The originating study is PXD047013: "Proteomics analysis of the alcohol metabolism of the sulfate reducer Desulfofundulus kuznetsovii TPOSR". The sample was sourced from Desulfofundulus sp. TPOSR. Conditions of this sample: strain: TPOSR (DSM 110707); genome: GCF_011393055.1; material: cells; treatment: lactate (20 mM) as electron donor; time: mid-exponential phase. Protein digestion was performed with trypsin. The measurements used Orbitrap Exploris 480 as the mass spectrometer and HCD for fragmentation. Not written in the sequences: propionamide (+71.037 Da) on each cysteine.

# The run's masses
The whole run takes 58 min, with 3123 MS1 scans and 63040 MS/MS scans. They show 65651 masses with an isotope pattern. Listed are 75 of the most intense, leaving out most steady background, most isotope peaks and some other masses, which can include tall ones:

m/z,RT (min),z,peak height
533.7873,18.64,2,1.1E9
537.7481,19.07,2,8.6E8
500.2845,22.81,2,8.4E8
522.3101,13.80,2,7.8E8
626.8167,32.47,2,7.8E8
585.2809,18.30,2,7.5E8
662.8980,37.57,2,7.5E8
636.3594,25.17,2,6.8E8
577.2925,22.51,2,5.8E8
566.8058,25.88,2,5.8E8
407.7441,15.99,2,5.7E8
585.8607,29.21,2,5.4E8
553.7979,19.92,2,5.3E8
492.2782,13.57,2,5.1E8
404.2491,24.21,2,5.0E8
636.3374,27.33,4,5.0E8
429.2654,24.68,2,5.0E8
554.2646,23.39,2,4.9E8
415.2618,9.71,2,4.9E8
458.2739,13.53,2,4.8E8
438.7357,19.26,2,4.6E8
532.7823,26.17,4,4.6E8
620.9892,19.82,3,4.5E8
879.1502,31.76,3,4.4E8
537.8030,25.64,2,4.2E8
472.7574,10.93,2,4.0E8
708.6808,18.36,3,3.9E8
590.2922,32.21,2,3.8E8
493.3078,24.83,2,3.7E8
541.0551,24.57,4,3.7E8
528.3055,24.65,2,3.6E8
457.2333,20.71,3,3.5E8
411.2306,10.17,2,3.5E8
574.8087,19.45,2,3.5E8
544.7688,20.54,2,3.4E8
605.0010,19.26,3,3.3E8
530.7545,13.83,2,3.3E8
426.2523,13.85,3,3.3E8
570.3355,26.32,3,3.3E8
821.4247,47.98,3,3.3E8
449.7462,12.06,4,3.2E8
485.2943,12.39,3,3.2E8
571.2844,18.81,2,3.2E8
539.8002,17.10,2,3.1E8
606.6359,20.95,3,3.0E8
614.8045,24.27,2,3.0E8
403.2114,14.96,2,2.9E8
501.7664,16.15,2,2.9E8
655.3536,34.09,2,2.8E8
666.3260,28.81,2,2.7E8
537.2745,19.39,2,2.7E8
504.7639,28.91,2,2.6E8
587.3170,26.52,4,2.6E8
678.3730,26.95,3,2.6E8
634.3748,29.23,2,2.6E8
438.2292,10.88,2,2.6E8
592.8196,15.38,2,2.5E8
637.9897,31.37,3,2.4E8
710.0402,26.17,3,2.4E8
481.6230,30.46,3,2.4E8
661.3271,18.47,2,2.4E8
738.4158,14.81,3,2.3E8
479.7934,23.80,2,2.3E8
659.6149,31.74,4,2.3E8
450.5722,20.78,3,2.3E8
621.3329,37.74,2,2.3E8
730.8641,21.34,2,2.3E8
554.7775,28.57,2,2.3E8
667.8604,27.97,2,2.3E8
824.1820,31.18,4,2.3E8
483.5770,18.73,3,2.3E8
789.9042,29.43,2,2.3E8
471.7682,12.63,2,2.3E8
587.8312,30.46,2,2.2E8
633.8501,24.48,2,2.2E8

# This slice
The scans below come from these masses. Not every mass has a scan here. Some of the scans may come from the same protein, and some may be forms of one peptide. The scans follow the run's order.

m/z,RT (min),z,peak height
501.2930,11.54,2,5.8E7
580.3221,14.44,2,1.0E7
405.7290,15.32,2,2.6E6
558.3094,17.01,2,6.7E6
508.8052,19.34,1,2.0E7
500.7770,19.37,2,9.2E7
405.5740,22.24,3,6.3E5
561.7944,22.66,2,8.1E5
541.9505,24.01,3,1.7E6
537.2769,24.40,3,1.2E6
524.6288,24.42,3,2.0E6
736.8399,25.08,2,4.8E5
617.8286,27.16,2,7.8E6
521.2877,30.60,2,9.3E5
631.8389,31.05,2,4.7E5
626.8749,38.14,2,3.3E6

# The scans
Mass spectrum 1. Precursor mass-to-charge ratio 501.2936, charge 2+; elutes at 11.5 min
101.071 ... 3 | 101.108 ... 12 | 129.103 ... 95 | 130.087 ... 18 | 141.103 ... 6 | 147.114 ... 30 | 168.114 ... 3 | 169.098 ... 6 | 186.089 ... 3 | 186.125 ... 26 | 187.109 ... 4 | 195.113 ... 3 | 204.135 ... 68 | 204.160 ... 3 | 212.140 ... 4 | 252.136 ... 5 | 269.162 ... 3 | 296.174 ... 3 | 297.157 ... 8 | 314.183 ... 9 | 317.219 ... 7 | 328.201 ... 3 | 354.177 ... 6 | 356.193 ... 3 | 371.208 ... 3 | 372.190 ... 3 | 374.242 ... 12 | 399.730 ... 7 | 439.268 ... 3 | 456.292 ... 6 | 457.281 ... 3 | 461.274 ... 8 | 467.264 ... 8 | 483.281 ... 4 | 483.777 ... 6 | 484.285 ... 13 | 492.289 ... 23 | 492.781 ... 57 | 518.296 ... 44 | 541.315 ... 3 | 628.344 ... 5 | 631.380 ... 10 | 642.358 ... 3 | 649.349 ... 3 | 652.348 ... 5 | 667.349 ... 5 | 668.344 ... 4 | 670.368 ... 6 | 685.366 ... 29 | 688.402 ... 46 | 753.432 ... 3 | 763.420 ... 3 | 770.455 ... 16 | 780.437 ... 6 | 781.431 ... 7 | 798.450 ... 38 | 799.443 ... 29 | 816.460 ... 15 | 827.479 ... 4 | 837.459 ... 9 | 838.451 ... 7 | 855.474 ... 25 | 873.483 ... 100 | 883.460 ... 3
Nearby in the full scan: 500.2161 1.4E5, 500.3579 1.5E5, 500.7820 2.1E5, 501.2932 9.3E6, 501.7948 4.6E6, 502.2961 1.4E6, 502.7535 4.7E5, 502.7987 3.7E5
Labelled peaks:
m/z 147.11: y1
m/z 204.14: y2
m/z 317.22: y3
m/z 374.24: y4
m/z 461.27: y5
m/z 518.30: y6
m/z 631.38: y7
m/z 688.40: y8
m/z 816.46: y9
m/z 873.48: y10
m/z 186.13: b2
m/z 314.18: b3
m/z 371.21: b4
m/z 484.29: b5
m/z 541.32: b6
m/z 628.34: b7
m/z 685.37: b8
m/z 798.45: b9
m/z 399.73: b9^2
m/z 855.47: b10
m/z 129.10: y1-H2O
m/z 130.09: y1-NH3
m/z 187.11: y2-NH3
m/z 168.11: b2-H2O
m/z 169.10: b2-NH3
m/z 296.17: b3-H2O
m/z 297.16: b3-NH3
m/z 354.18: b4-NH3
m/z 467.26: b5-NH3
m/z 667.35: b8-H2O
m/z 668.34: b8-NH3
m/z 780.44: b9-H2O
m/z 781.43: b9-NH3
m/z 837.46: b10-H2O
m/z 838.45: b10-NH3
m/z 101.11: a1
m/z 456.29: a5
m/z 770.46: a9
m/z 827.48: a10
m/z 492.29: prec-H2O^2
m/z 492.78: prec-NH3^2
m/z 186.09: internal GQ
m/z 356.19: internal GQGI
m/z 101.07: Q immonium
Best match: KGQGIGSGLGK
Conf.: secure
Alternative assignments: none found
Source protein: Large ribosomal subunit protein uL15 (rplO, A0A1M6G9G5, Desulfofundulus thermosubterraneus)

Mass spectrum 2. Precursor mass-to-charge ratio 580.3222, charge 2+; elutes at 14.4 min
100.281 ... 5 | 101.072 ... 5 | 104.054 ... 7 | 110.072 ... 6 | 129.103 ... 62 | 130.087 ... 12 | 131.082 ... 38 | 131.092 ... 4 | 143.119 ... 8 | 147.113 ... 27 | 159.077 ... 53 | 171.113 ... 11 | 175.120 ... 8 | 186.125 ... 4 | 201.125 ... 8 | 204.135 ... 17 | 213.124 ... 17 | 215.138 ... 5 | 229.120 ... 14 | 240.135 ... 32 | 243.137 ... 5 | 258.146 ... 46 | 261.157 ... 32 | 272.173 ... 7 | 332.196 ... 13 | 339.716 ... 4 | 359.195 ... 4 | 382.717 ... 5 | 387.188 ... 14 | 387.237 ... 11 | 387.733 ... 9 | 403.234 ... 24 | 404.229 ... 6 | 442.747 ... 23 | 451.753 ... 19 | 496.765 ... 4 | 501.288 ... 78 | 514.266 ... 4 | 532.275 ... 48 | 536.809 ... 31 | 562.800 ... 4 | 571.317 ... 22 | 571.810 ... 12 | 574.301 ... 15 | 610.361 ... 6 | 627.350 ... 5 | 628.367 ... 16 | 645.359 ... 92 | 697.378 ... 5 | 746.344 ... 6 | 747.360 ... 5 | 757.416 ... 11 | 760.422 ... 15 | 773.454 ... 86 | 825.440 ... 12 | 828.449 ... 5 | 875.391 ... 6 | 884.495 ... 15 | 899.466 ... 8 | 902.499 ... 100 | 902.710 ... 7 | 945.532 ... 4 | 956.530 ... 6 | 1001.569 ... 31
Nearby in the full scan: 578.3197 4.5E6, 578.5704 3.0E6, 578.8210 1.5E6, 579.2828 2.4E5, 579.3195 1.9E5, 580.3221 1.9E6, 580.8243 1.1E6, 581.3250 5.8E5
Labelled peaks:
m/z 147.11: y1
m/z 204.14: y2
m/z 261.16: y3
m/z 332.20: y4
m/z 403.23: y5
m/z 532.28: y6
m/z 645.36: y7
m/z 773.45: y8
m/z 902.50: y9
m/z 451.75: y9^2
m/z 1001.57: y10
m/z 501.29: y10^2
m/z 536.81: y11^2
m/z 159.08: b2
m/z 258.15: b3
m/z 387.19: b4
m/z 628.37: b6
m/z 757.42: b7
m/z 828.45: b8
m/z 129.10: y1-H2O
m/z 130.09: y1-NH3
m/z 186.13: y2-H2O
m/z 514.27: y6-H2O
m/z 627.35: y7-H2O
m/z 884.50: y9-H2O
m/z 442.75: y9-H2O^2
m/z 240.14: b3-H2O
m/z 610.36: b6-H2O
m/z 131.08: a2
m/z 359.20: a4
m/z 571.32: prec-H2O^2
m/z 571.81: prec-NH3^2
m/z 143.12: internal AV-CO
m/z 171.11: internal AV
m/z 201.13: internal VE-CO
m/z 215.14: internal IE-CO
m/z 229.12: internal VE
m/z 243.14: internal IE
Best match: SAVEKIEAAGGK
Conf.: secure
Alternative assignments: none found
Source protein: Large ribosomal subunit protein uL15 (rplO, A0A1M6G9G5, Desulfofundulus thermosubterraneus)

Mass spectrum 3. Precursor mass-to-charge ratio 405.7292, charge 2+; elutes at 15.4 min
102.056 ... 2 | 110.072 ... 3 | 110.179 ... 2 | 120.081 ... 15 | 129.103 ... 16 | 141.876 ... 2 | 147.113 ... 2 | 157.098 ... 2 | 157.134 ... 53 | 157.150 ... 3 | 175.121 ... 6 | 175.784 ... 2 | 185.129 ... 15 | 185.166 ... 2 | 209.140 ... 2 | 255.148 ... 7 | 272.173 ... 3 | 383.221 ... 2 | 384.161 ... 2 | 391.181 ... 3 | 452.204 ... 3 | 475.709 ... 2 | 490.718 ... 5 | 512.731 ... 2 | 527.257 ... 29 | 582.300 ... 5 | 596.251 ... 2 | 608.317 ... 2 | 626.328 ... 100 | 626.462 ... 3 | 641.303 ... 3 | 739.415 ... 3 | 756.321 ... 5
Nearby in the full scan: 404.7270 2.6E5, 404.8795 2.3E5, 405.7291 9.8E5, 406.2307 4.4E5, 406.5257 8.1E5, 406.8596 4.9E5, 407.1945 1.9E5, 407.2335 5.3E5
Labelled peaks: -
Best match: unassigned

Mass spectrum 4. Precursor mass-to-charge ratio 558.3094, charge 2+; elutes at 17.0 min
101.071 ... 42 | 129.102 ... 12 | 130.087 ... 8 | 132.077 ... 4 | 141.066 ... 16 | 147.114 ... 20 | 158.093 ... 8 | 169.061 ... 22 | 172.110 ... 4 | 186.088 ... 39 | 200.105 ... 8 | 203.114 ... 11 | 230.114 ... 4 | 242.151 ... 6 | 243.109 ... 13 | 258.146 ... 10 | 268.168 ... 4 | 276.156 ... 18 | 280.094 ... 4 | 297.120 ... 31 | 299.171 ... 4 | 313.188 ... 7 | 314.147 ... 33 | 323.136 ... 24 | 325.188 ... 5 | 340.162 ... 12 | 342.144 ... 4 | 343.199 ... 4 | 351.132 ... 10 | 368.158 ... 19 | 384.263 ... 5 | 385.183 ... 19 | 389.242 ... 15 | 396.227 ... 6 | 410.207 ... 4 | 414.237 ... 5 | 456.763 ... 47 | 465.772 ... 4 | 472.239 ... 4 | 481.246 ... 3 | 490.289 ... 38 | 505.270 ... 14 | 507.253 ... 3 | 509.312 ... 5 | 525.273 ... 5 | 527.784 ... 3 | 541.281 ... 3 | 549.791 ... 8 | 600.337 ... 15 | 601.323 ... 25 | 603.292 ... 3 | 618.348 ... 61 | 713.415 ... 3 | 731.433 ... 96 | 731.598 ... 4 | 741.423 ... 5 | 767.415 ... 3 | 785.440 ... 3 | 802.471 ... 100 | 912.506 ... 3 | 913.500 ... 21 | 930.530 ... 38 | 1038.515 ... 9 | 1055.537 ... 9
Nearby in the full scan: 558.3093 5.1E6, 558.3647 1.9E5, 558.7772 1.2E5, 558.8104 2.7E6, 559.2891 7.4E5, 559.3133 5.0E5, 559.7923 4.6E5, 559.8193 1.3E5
Labelled peaks:
m/z 147.11: y1
m/z 276.16: y2
m/z 389.24: y3
m/z 490.29: y4
m/z 618.35: y5
m/z 731.43: y6
m/z 802.47: y7
m/z 930.53: y8
m/z 465.77: y8^2
m/z 186.09: b2
m/z 314.15: b3
m/z 385.18: b4
m/z 129.10: y1-H2O
m/z 130.09: y1-NH3
m/z 258.15: y2-H2O
m/z 600.34: y5-H2O
m/z 601.32: y5-NH3
m/z 785.44: y7-NH3
m/z 913.50: y8-NH3
m/z 456.76: y8-H2O^2
m/z 169.06: b2-NH3
m/z 297.12: b3-NH3
m/z 368.16: b4-NH3
m/z 481.25: b5-NH3
m/z 158.09: a2
m/z 549.79: prec-NH3^2
m/z 172.11: internal QA-CO
m/z 200.11: internal QA
m/z 230.11: internal QT
m/z 242.15: internal IQ
m/z 243.11: internal NQ
m/z 313.19: internal QAI
m/z 325.19: internal IQT-H2O
m/z 343.20: internal IQT
m/z 414.24: internal AIQT
m/z 472.24: internal QTLE
m/z 101.07: Q immonium
Best match: ANQAIQTLEK
Conf.: probable
Alternative assignments: ANQALQTLEK, outside chance
Source protein: DNA integrity scanning protein DisA (disA, A0A1M6MKQ6, Desulfofundulus thermosubterraneus)

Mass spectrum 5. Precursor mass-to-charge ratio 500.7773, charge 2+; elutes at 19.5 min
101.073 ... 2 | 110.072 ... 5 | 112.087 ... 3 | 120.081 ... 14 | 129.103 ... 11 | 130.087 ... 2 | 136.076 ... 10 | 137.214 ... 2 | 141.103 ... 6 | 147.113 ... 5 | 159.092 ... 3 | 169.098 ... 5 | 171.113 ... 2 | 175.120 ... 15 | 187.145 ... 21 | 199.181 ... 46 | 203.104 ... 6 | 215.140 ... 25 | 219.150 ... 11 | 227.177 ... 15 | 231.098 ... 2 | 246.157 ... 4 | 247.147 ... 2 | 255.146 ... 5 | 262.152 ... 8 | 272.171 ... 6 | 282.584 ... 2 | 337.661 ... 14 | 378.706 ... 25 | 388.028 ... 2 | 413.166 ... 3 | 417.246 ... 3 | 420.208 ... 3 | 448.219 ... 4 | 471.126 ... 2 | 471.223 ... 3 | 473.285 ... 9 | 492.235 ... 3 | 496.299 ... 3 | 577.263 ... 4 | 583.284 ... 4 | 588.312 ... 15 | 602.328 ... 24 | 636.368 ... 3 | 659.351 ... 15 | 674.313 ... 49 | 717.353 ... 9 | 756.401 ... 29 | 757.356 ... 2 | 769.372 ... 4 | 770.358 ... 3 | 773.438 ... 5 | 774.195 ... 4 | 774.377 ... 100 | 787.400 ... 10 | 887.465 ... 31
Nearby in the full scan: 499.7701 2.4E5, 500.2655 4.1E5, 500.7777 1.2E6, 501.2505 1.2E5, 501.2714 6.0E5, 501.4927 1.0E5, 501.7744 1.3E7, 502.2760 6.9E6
Labelled peaks:
m/z 175.12: y1
m/z 417.25: y3
m/z 602.33: y5
m/z 717.35: y6
m/z 774.38: y7
m/z 887.47: y8
m/z 227.18: b2
m/z 757.36: y7-NH3
m/z 199.18: a2
m/z 101.07: Q immonium
m/z 112.09: R-NH3 immonium
Best match: ILGDGQLER
Conf.: secure
Alternative assignments: none found
Source protein: a variant or close relative of Large ribosomal subunit protein uL15 (rplO, A0A1M6G9G5, Desulfofundulus thermosubterraneus)
Probable co-eluting peptide: FVPADGGLAR/2 at m/z 501.77, with y2 246.16, b2 247.15, y5 473.29, y6 588.31, y7 659.35, y8 756.40

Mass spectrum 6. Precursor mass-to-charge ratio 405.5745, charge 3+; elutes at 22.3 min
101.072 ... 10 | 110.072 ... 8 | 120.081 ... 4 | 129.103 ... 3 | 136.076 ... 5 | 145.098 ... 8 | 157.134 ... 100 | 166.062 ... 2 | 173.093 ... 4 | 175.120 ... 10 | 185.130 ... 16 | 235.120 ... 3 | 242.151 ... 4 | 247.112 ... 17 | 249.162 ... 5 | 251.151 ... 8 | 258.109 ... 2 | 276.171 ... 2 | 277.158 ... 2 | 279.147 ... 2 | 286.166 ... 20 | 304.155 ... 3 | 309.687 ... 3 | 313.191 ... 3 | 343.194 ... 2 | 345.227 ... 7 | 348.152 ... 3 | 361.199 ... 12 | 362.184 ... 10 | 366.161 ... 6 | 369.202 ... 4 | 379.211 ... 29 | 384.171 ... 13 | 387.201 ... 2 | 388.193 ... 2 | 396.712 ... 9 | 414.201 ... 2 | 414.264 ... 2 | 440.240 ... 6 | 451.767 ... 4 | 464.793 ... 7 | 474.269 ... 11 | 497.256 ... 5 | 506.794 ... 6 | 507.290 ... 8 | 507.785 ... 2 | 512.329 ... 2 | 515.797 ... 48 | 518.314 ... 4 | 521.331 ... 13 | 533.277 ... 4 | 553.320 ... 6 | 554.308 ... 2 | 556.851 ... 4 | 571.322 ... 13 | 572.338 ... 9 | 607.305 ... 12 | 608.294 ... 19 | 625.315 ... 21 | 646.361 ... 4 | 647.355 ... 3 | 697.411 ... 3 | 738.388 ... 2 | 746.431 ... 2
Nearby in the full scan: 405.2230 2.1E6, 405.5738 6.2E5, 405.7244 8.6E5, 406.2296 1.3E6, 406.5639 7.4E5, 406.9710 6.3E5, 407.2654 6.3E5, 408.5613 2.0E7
Labelled peaks:
m/z 175.12: y1
m/z 518.31: y4
m/z 647.36: y5
m/z 746.43: y6
m/z 451.77: y7^2
m/z 515.80: y8^2
m/z 572.34: y9^2
m/z 185.13: b2
m/z 313.19: b3
m/z 697.41: b6
m/z 251.15: y4-NH3^2
m/z 506.79: y8-H2O^2
m/z 507.29: y8-NH3^2
m/z 276.17: b5-NH3^2
m/z 157.13: a2
m/z 101.07: Q immonium
Best match: AIQRVEMVLR
Conf.: secure
Alternative assignments: none found
Source protein: DNA integrity scanning protein DisA (disA, A0A1M6MKQ6, Desulfofundulus thermosubterraneus)

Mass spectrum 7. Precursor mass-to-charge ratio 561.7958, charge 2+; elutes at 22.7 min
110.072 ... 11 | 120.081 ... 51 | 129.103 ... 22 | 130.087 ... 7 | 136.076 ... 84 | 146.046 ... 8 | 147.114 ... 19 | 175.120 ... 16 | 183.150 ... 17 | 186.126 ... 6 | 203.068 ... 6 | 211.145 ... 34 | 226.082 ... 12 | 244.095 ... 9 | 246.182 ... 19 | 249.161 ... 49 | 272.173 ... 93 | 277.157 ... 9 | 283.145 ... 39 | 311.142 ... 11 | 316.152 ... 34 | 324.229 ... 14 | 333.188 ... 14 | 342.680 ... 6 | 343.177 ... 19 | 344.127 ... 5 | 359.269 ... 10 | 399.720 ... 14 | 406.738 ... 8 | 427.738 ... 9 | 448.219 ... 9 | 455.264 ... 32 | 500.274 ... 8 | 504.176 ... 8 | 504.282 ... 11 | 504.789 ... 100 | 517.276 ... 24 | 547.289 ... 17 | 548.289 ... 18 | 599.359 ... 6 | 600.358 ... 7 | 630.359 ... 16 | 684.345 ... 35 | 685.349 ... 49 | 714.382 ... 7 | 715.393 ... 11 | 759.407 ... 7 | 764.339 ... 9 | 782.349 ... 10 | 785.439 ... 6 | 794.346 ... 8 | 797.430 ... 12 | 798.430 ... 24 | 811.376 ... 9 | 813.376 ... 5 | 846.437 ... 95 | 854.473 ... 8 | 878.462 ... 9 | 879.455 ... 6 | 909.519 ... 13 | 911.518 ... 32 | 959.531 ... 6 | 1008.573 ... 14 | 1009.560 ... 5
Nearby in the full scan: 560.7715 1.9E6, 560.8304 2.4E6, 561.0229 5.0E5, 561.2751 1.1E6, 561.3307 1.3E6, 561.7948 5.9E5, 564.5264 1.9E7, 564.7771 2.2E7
Labelled peaks:
m/z 175.12: y1
m/z 517.28: y5
m/z 630.36: y6
m/z 759.41: y7
m/z 846.44: y8
m/z 959.53: y9
m/z 277.16: b2
m/z 343.18: y3-H2O
m/z 249.16: a2
m/z 136.08: Y immonium
Best match: YISELGVEGR
Conf.: secure
Alternative assignments: none found
Source protein: DNA integrity scanning protein DisA (disA, A0A1M6MKQ6, Desulfofundulus thermosubterraneus)

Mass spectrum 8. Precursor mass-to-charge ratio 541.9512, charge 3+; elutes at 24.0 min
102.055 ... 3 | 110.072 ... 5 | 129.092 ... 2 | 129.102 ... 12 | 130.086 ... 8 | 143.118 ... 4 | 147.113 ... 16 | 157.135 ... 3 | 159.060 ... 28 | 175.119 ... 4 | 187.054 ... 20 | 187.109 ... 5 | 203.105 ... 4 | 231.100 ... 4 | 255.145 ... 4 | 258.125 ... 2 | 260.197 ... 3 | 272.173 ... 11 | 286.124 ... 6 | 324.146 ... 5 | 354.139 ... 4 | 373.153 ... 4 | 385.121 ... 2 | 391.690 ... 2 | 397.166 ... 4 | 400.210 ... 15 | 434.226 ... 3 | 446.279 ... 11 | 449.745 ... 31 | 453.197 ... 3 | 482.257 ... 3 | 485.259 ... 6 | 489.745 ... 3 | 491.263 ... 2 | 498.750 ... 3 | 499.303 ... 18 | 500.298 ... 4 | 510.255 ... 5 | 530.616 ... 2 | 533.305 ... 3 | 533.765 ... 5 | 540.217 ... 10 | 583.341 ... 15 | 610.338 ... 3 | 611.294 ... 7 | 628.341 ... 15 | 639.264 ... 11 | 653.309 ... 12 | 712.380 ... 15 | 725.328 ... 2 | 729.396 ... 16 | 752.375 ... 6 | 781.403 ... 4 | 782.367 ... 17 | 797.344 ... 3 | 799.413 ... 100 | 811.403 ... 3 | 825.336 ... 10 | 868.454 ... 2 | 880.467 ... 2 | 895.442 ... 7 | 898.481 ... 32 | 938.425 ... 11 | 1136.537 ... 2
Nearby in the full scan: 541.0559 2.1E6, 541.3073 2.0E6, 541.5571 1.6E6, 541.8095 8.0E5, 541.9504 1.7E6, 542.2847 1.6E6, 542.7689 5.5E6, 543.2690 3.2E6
Labelled peaks:
m/z 175.12: y1
m/z 272.17: y2
m/z 499.30: y4
m/z 628.34: y5
m/z 729.40: y6
m/z 397.17: b4
m/z 510.26: b5
m/z 611.29: b6
m/z 725.33: b8
m/z 782.37: b9
m/z 391.69: b9^2
m/z 895.44: b10
m/z 498.75: b11^2
m/z 255.15: y2-NH3
m/z 610.34: y5-H2O
m/z 489.75: b11-H2O^2
m/z 482.26: a5
m/z 102.06: E immonium
m/z 110.07: H immonium
Best match: GMAHITGGGLTENIPR
Conf.: secure
Alternative assignments: none found
Source protein: Phosphoribosylformylglycinamidine cyclo-ligase (purM, A0A1M6IVA6, Desulfofundulus thermosubterraneus)

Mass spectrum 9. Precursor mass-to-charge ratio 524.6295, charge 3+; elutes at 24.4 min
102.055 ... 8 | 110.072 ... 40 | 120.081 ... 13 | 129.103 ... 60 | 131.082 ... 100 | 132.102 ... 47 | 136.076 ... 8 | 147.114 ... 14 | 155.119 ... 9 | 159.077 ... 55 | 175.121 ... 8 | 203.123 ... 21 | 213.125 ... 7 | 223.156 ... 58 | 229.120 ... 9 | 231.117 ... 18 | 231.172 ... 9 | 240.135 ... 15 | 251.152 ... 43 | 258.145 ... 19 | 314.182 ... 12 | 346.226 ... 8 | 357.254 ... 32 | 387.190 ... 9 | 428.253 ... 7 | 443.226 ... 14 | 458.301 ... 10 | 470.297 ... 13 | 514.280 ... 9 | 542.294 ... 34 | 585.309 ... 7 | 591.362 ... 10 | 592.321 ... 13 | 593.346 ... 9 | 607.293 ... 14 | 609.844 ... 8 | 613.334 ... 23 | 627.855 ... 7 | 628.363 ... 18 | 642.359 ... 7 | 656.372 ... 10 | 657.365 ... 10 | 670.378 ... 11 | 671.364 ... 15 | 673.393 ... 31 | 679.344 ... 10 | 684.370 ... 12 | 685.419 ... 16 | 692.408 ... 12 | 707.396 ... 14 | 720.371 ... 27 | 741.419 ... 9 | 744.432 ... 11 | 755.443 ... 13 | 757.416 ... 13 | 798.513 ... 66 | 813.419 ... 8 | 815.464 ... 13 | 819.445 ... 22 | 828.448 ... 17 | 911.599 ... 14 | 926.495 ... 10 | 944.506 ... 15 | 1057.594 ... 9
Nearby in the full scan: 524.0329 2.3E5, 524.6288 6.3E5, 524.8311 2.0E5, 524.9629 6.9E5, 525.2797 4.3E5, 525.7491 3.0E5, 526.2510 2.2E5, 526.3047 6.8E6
Compared with scan 2, this peptide measures about 412.24 Da heavier. Recurring here: scan 2's b2, b3, b4, b6, b7 and b8. Shifted by that mass: that scan's y3 to 673.39 (y7 here), y4 to 744.43 (y8 here), y5 to 815.46 (y9 here), y6 to 944.51 (y10 here), y7 to 1057.59 (y11 here).
Labelled peaks:
m/z 132.10: y1
m/z 231.17: y2
m/z 673.39: y7
m/z 744.43: y8
m/z 815.46: y9
m/z 944.51: y10
m/z 1057.59: y11
m/z 593.35: y12^2
m/z 707.40: y14^2
m/z 159.08: b2
m/z 258.15: b3
m/z 387.19: b4
m/z 628.36: b6
m/z 757.42: b7
m/z 828.45: b8
m/z 671.36: b14^2
m/z 656.37: y7-NH3
m/z 926.50: y10-H2O
m/z 240.14: b3-H2O
m/z 131.08: a2
m/z 314.18: internal AGGK
m/z 428.25: internal AVEK
m/z 470.30: internal VEKI
m/z 102.06: E immonium
Best match: SAVEKIEAAGGKAEVI
Conf.: secure
Alternative assignments: none found
Source protein: Large ribosomal subunit protein uL15 (rplO, A0A1M6G9G5, Desulfofundulus thermosubterraneus)

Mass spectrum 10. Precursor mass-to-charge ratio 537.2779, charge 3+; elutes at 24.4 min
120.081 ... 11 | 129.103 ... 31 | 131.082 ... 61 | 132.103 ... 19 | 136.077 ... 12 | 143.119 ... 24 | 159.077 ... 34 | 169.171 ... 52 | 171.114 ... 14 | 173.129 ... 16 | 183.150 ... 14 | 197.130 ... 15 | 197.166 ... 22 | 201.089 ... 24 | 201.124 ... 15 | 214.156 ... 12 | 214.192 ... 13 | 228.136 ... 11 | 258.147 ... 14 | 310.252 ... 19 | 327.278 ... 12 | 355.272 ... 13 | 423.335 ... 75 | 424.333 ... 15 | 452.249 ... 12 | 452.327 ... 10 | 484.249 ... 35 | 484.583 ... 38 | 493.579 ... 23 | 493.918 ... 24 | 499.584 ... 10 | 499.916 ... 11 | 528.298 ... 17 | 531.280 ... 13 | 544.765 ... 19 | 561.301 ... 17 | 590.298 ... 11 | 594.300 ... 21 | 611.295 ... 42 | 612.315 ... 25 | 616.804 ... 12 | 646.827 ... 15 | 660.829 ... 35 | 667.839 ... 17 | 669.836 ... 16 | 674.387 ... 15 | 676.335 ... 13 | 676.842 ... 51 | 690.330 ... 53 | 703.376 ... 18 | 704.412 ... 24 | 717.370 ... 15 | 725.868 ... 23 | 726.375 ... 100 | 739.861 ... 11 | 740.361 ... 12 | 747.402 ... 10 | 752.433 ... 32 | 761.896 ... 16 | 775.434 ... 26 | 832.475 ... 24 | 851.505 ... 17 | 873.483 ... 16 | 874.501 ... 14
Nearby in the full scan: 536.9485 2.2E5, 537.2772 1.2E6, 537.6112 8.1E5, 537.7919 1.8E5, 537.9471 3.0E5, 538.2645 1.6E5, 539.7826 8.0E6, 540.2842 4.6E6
Labelled peaks:
m/z 132.10: y1
m/z 612.32: y12^2
m/z 676.84: y13^2
m/z 726.38: y14^2
m/z 761.90: y15^2
m/z 159.08: b2
m/z 258.15: b3
m/z 690.33: b14^2
m/z 739.86: b15^2
m/z 667.84: y13-H2O^2
m/z 717.37: y14-H2O^2
m/z 616.80: b13-H2O^2
m/z 131.08: a2
m/z 531.28: prec-H2O^3
m/z 740.36: b15^2 M+1
Best match: SAVEKIEAAGGKAEVI + a calcium ion in place of two protons (+37.947 Da) (site open)
Conf.: uncertain
Alternative assignments: none found
Source protein: Large ribosomal subunit protein uL15 (rplO, A0A1M6G9G5, Desulfofundulus thermosubterraneus), if the peptide is right

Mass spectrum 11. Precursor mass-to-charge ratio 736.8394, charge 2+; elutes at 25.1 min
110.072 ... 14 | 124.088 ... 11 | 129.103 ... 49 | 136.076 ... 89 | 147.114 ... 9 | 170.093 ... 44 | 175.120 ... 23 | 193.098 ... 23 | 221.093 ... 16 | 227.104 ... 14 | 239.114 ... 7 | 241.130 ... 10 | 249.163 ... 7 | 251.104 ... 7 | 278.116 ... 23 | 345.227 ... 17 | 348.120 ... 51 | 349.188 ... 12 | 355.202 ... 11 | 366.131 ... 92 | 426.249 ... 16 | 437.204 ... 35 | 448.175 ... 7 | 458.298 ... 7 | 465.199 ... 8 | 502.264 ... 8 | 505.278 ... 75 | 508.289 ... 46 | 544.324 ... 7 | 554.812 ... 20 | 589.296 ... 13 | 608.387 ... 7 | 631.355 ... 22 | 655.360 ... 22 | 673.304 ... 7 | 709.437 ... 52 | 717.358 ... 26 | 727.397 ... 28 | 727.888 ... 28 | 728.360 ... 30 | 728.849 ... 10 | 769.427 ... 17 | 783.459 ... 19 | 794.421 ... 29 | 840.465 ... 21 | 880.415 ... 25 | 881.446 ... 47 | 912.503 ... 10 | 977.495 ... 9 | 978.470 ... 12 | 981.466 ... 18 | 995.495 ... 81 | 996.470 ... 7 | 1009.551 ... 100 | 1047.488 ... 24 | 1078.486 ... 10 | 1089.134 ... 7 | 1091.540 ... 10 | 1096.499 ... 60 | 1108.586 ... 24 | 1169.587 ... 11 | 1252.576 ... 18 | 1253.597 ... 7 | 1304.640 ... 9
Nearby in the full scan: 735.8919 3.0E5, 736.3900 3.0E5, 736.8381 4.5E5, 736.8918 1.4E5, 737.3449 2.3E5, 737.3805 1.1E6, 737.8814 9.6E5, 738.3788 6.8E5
Labelled peaks:
m/z 175.12: y1
m/z 345.23: y3
m/z 589.30: y5
m/z 717.36: y6
m/z 880.42: y7
m/z 981.47: y8
m/z 1096.50: y9
m/z 1252.58: y11
m/z 221.09: b2
m/z 278.12: b3
m/z 1078.49: y9-H2O
m/z 193.10: a2
m/z 136.08: Y immonium
Best match: GYGVDTYQEDLGR
Conf.: secure
Alternative assignments: none found
Source protein: Phosphoribosylformylglycinamidine cyclo-ligase (purM, A0A1M6IVA6, Desulfofundulus thermosubterraneus)

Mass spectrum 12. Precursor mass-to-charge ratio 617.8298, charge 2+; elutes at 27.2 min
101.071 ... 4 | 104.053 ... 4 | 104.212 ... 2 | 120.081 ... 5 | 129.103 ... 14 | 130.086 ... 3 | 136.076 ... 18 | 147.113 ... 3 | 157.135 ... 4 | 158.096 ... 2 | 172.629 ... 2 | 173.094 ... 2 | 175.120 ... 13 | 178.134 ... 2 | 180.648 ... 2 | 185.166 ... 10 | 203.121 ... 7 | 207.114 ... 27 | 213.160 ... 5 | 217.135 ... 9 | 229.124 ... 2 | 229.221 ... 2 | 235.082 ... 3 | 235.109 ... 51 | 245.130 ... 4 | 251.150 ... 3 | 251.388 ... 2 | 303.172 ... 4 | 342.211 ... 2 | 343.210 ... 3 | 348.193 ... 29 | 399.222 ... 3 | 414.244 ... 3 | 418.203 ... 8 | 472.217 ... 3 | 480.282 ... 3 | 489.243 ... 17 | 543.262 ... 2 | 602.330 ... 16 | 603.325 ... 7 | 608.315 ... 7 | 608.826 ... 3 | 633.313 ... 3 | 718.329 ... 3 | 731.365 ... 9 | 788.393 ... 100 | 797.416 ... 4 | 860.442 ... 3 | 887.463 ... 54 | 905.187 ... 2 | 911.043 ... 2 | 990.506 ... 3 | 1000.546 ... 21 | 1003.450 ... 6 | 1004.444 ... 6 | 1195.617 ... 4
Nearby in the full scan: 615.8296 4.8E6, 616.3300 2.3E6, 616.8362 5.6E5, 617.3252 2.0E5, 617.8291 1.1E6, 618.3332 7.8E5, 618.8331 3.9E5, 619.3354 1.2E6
Labelled peaks:
m/z 175.12: y1
m/z 418.20: y4
m/z 489.24: y5
m/z 602.33: y6
m/z 731.37: y7
m/z 788.39: y8
m/z 887.46: y9
m/z 1000.55: y10
m/z 235.11: b2
m/z 348.19: b3
m/z 472.22: y5-NH3
m/z 207.11: a2
m/z 608.83: prec-H2O^2
m/z 185.17: internal LV-CO
m/z 213.16: internal LV
m/z 136.08: Y immonium
Best match: AYLVGEIAGGER
Conf.: secure
Alternative assignments: none found
Source protein: Phosphoribosylformylglycinamidine cyclo-ligase (purM, A0A1M6IVA6, Desulfofundulus thermosubterraneus)

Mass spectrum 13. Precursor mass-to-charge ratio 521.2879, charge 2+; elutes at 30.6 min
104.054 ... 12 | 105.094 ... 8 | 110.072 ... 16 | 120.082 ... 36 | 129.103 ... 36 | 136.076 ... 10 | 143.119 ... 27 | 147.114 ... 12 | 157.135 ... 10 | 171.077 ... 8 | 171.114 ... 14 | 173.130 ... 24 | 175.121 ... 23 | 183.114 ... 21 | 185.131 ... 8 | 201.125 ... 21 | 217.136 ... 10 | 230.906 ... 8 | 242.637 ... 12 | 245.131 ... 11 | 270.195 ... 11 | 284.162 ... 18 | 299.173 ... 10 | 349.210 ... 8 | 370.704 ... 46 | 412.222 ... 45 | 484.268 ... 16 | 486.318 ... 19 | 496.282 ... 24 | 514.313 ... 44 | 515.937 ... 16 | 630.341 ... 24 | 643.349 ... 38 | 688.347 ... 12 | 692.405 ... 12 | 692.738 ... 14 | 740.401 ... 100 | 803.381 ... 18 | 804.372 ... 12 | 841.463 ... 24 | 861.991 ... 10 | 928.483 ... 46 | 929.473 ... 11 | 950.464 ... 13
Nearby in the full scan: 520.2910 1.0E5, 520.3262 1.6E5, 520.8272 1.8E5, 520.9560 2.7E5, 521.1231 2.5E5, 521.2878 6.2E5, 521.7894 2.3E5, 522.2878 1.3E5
Labelled peaks:
m/z 147.11: y1
m/z 349.21: y3
m/z 496.28: y4
m/z 643.35: y5
m/z 740.40: y6
m/z 370.70: y6^2
m/z 928.48: y8
m/z 201.13: b2
m/z 129.10: y1-H2O
m/z 412.22: y7-H2O^2
m/z 183.11: b2-H2O
m/z 284.16: b3-H2O
m/z 173.13: a2
m/z 217.14: internal PF-CO
m/z 245.13: internal PF
m/z 120.08: F immonium
Best match: LSTPFFTTK
Conf.: secure
Alternative assignments: none found
Source protein: histidine kinase (SAMN02745219_00285, A0A1M6B2K0, Desulfofundulus thermosubterraneus)

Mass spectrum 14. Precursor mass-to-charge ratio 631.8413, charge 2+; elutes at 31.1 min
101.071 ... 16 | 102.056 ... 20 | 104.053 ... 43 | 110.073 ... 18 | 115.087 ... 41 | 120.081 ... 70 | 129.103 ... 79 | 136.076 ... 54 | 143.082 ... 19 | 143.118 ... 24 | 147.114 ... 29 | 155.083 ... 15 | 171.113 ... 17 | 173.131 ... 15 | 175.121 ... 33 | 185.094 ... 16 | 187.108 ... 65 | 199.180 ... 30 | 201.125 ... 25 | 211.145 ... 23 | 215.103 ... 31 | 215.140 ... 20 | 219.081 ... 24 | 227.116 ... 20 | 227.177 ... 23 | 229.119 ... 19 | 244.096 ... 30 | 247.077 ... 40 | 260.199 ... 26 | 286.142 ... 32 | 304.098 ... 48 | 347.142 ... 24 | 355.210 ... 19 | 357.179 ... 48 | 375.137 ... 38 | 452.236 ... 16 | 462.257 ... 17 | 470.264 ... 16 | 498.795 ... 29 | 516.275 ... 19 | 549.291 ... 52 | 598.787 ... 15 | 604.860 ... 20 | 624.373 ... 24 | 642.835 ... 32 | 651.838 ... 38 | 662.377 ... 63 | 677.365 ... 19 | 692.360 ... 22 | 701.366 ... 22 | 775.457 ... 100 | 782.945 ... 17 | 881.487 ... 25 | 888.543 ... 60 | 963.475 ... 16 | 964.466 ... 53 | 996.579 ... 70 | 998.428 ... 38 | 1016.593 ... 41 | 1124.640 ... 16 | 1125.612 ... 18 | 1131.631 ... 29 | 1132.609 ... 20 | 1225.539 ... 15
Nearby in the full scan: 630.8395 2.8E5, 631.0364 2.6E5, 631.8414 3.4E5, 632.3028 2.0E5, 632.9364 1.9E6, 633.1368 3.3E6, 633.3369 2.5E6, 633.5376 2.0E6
Labelled peaks:
m/z 147.11: y1
m/z 260.20: y2
m/z 462.26: y4
m/z 549.29: y5
m/z 662.38: y6
m/z 775.46: y7
m/z 888.54: y8
m/z 1016.59: y10
m/z 1131.63: y11
m/z 247.08: b2
m/z 304.10: b3
m/z 375.14: b4
m/z 129.10: y1-H2O
m/z 219.08: a2
m/z 347.14: a4
m/z 244.10: internal DGA
m/z 357.18: internal DGAI
m/z 104.05: M immonium
Best match: MDGAIILSSDLK
Conf.: secure
Alternative assignments: none found
Source protein: DNA integrity scanning protein DisA (disA, A0A1M6MKQ6, Desulfofundulus thermosubterraneus)

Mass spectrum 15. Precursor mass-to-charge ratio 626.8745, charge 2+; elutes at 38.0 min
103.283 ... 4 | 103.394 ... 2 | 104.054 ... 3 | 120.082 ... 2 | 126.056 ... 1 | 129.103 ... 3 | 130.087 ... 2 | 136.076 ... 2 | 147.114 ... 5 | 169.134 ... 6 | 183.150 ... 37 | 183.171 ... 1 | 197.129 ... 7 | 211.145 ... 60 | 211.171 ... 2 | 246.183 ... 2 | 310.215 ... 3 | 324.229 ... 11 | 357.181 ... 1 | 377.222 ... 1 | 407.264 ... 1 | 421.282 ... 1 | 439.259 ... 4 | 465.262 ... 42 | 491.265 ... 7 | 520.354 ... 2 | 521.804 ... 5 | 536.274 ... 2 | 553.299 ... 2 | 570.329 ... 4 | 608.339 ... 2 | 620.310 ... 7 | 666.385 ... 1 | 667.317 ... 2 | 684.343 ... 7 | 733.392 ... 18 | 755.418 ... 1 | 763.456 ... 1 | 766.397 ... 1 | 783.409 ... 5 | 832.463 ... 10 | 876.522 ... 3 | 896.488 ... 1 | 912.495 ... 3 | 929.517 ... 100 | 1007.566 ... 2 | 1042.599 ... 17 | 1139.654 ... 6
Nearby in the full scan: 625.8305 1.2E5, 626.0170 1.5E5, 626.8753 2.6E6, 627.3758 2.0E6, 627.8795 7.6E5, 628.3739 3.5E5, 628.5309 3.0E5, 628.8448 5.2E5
Labelled peaks:
m/z 147.11: y1
m/z 246.18: y2
m/z 377.22: y3
m/z 491.27: y4
m/z 620.31: y5
m/z 733.39: y6
m/z 832.46: y7
m/z 929.52: y8
m/z 465.26: y8^2
m/z 1042.60: y9
m/z 521.80: y9^2
m/z 1139.65: y10
m/z 570.33: y10^2
m/z 211.15: b2
m/z 324.23: b3
m/z 421.28: b4
m/z 520.35: b5
m/z 876.52: b8
m/z 1007.57: b9
m/z 129.10: y1-H2O
m/z 130.09: y1-NH3
m/z 912.50: y8-NH3
m/z 183.15: a2
m/z 169.13: internal PV-CO
m/z 197.13: internal PV
m/z 310.22: internal LPV
m/z 357.18: internal IEN
m/z 407.26: internal PLPV
m/z 439.26: internal PVIE
m/z 553.30: internal PVIEN
m/z 684.34: internal PVIENM
m/z 104.05: M immonium
Best match: LPLPVIENMVK
Conf.: secure
Alternative assignments: none found
Source protein: DNA integrity scanning protein DisA (disA, A0A1M6MKQ6, Desulfofundulus thermosubterraneus)

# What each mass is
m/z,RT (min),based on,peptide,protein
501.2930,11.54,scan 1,KGQGIGSGLGK,rplO
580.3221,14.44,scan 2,SAVEKIEAAGGK,rplO
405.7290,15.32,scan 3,unlabelled,-
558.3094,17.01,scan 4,ANQAIQTLEK,disA
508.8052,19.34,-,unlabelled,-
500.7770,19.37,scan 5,ILGDGQLER,a variant or close relative of rplO
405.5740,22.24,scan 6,AIQRVEMVLR,disA
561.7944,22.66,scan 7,YISELGVEGR,disA
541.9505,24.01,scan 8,GMAHITGGGLTENIPR,purM
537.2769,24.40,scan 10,"SAVEKIEAAGGKAEVI plus a calcium ion in place of two protons (+37.947 Da), site not determined (only a guess)","rplO, if the peptide is right"
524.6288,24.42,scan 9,SAVEKIEAAGGKAEVI,rplO
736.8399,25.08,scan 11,GYGVDTYQEDLGR,purM
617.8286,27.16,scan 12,AYLVGEIAGGER,purM
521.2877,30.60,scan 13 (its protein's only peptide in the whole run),LSTPFFTTK,histidine kinase (A0A1M6B2K0) (rests on one peptide)
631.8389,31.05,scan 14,MDGAIILSSDLK,disA
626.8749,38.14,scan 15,LPLPVIENMVK,disA

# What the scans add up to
- Scans 1, 2, 5 and 9: 4 peptides of Large ribosomal subunit protein uL15 (rplO, A0A1M6G9G5, Desulfofundulus thermosubterraneus) or of its close relatives. Scan 10 may belong here too.
- Scans 4, 6, 7, 14 and 15: 5 peptides of DNA integrity scanning protein DisA (disA, A0A1M6MKQ6, Desulfofundulus thermosubterraneus). These scans cover residues 67-78, 147-156, 185-194, 202-211 and 295-305 of its 351 residues.
- Scans 8, 11 and 12: 3 peptides of Phosphoribosylformylglycinamidine cyclo-ligase (purM, A0A1M6IVA6, Desulfofundulus thermosubterraneus). These scans cover residues 209-221, 249-264 and 332-343 of its 348 residues.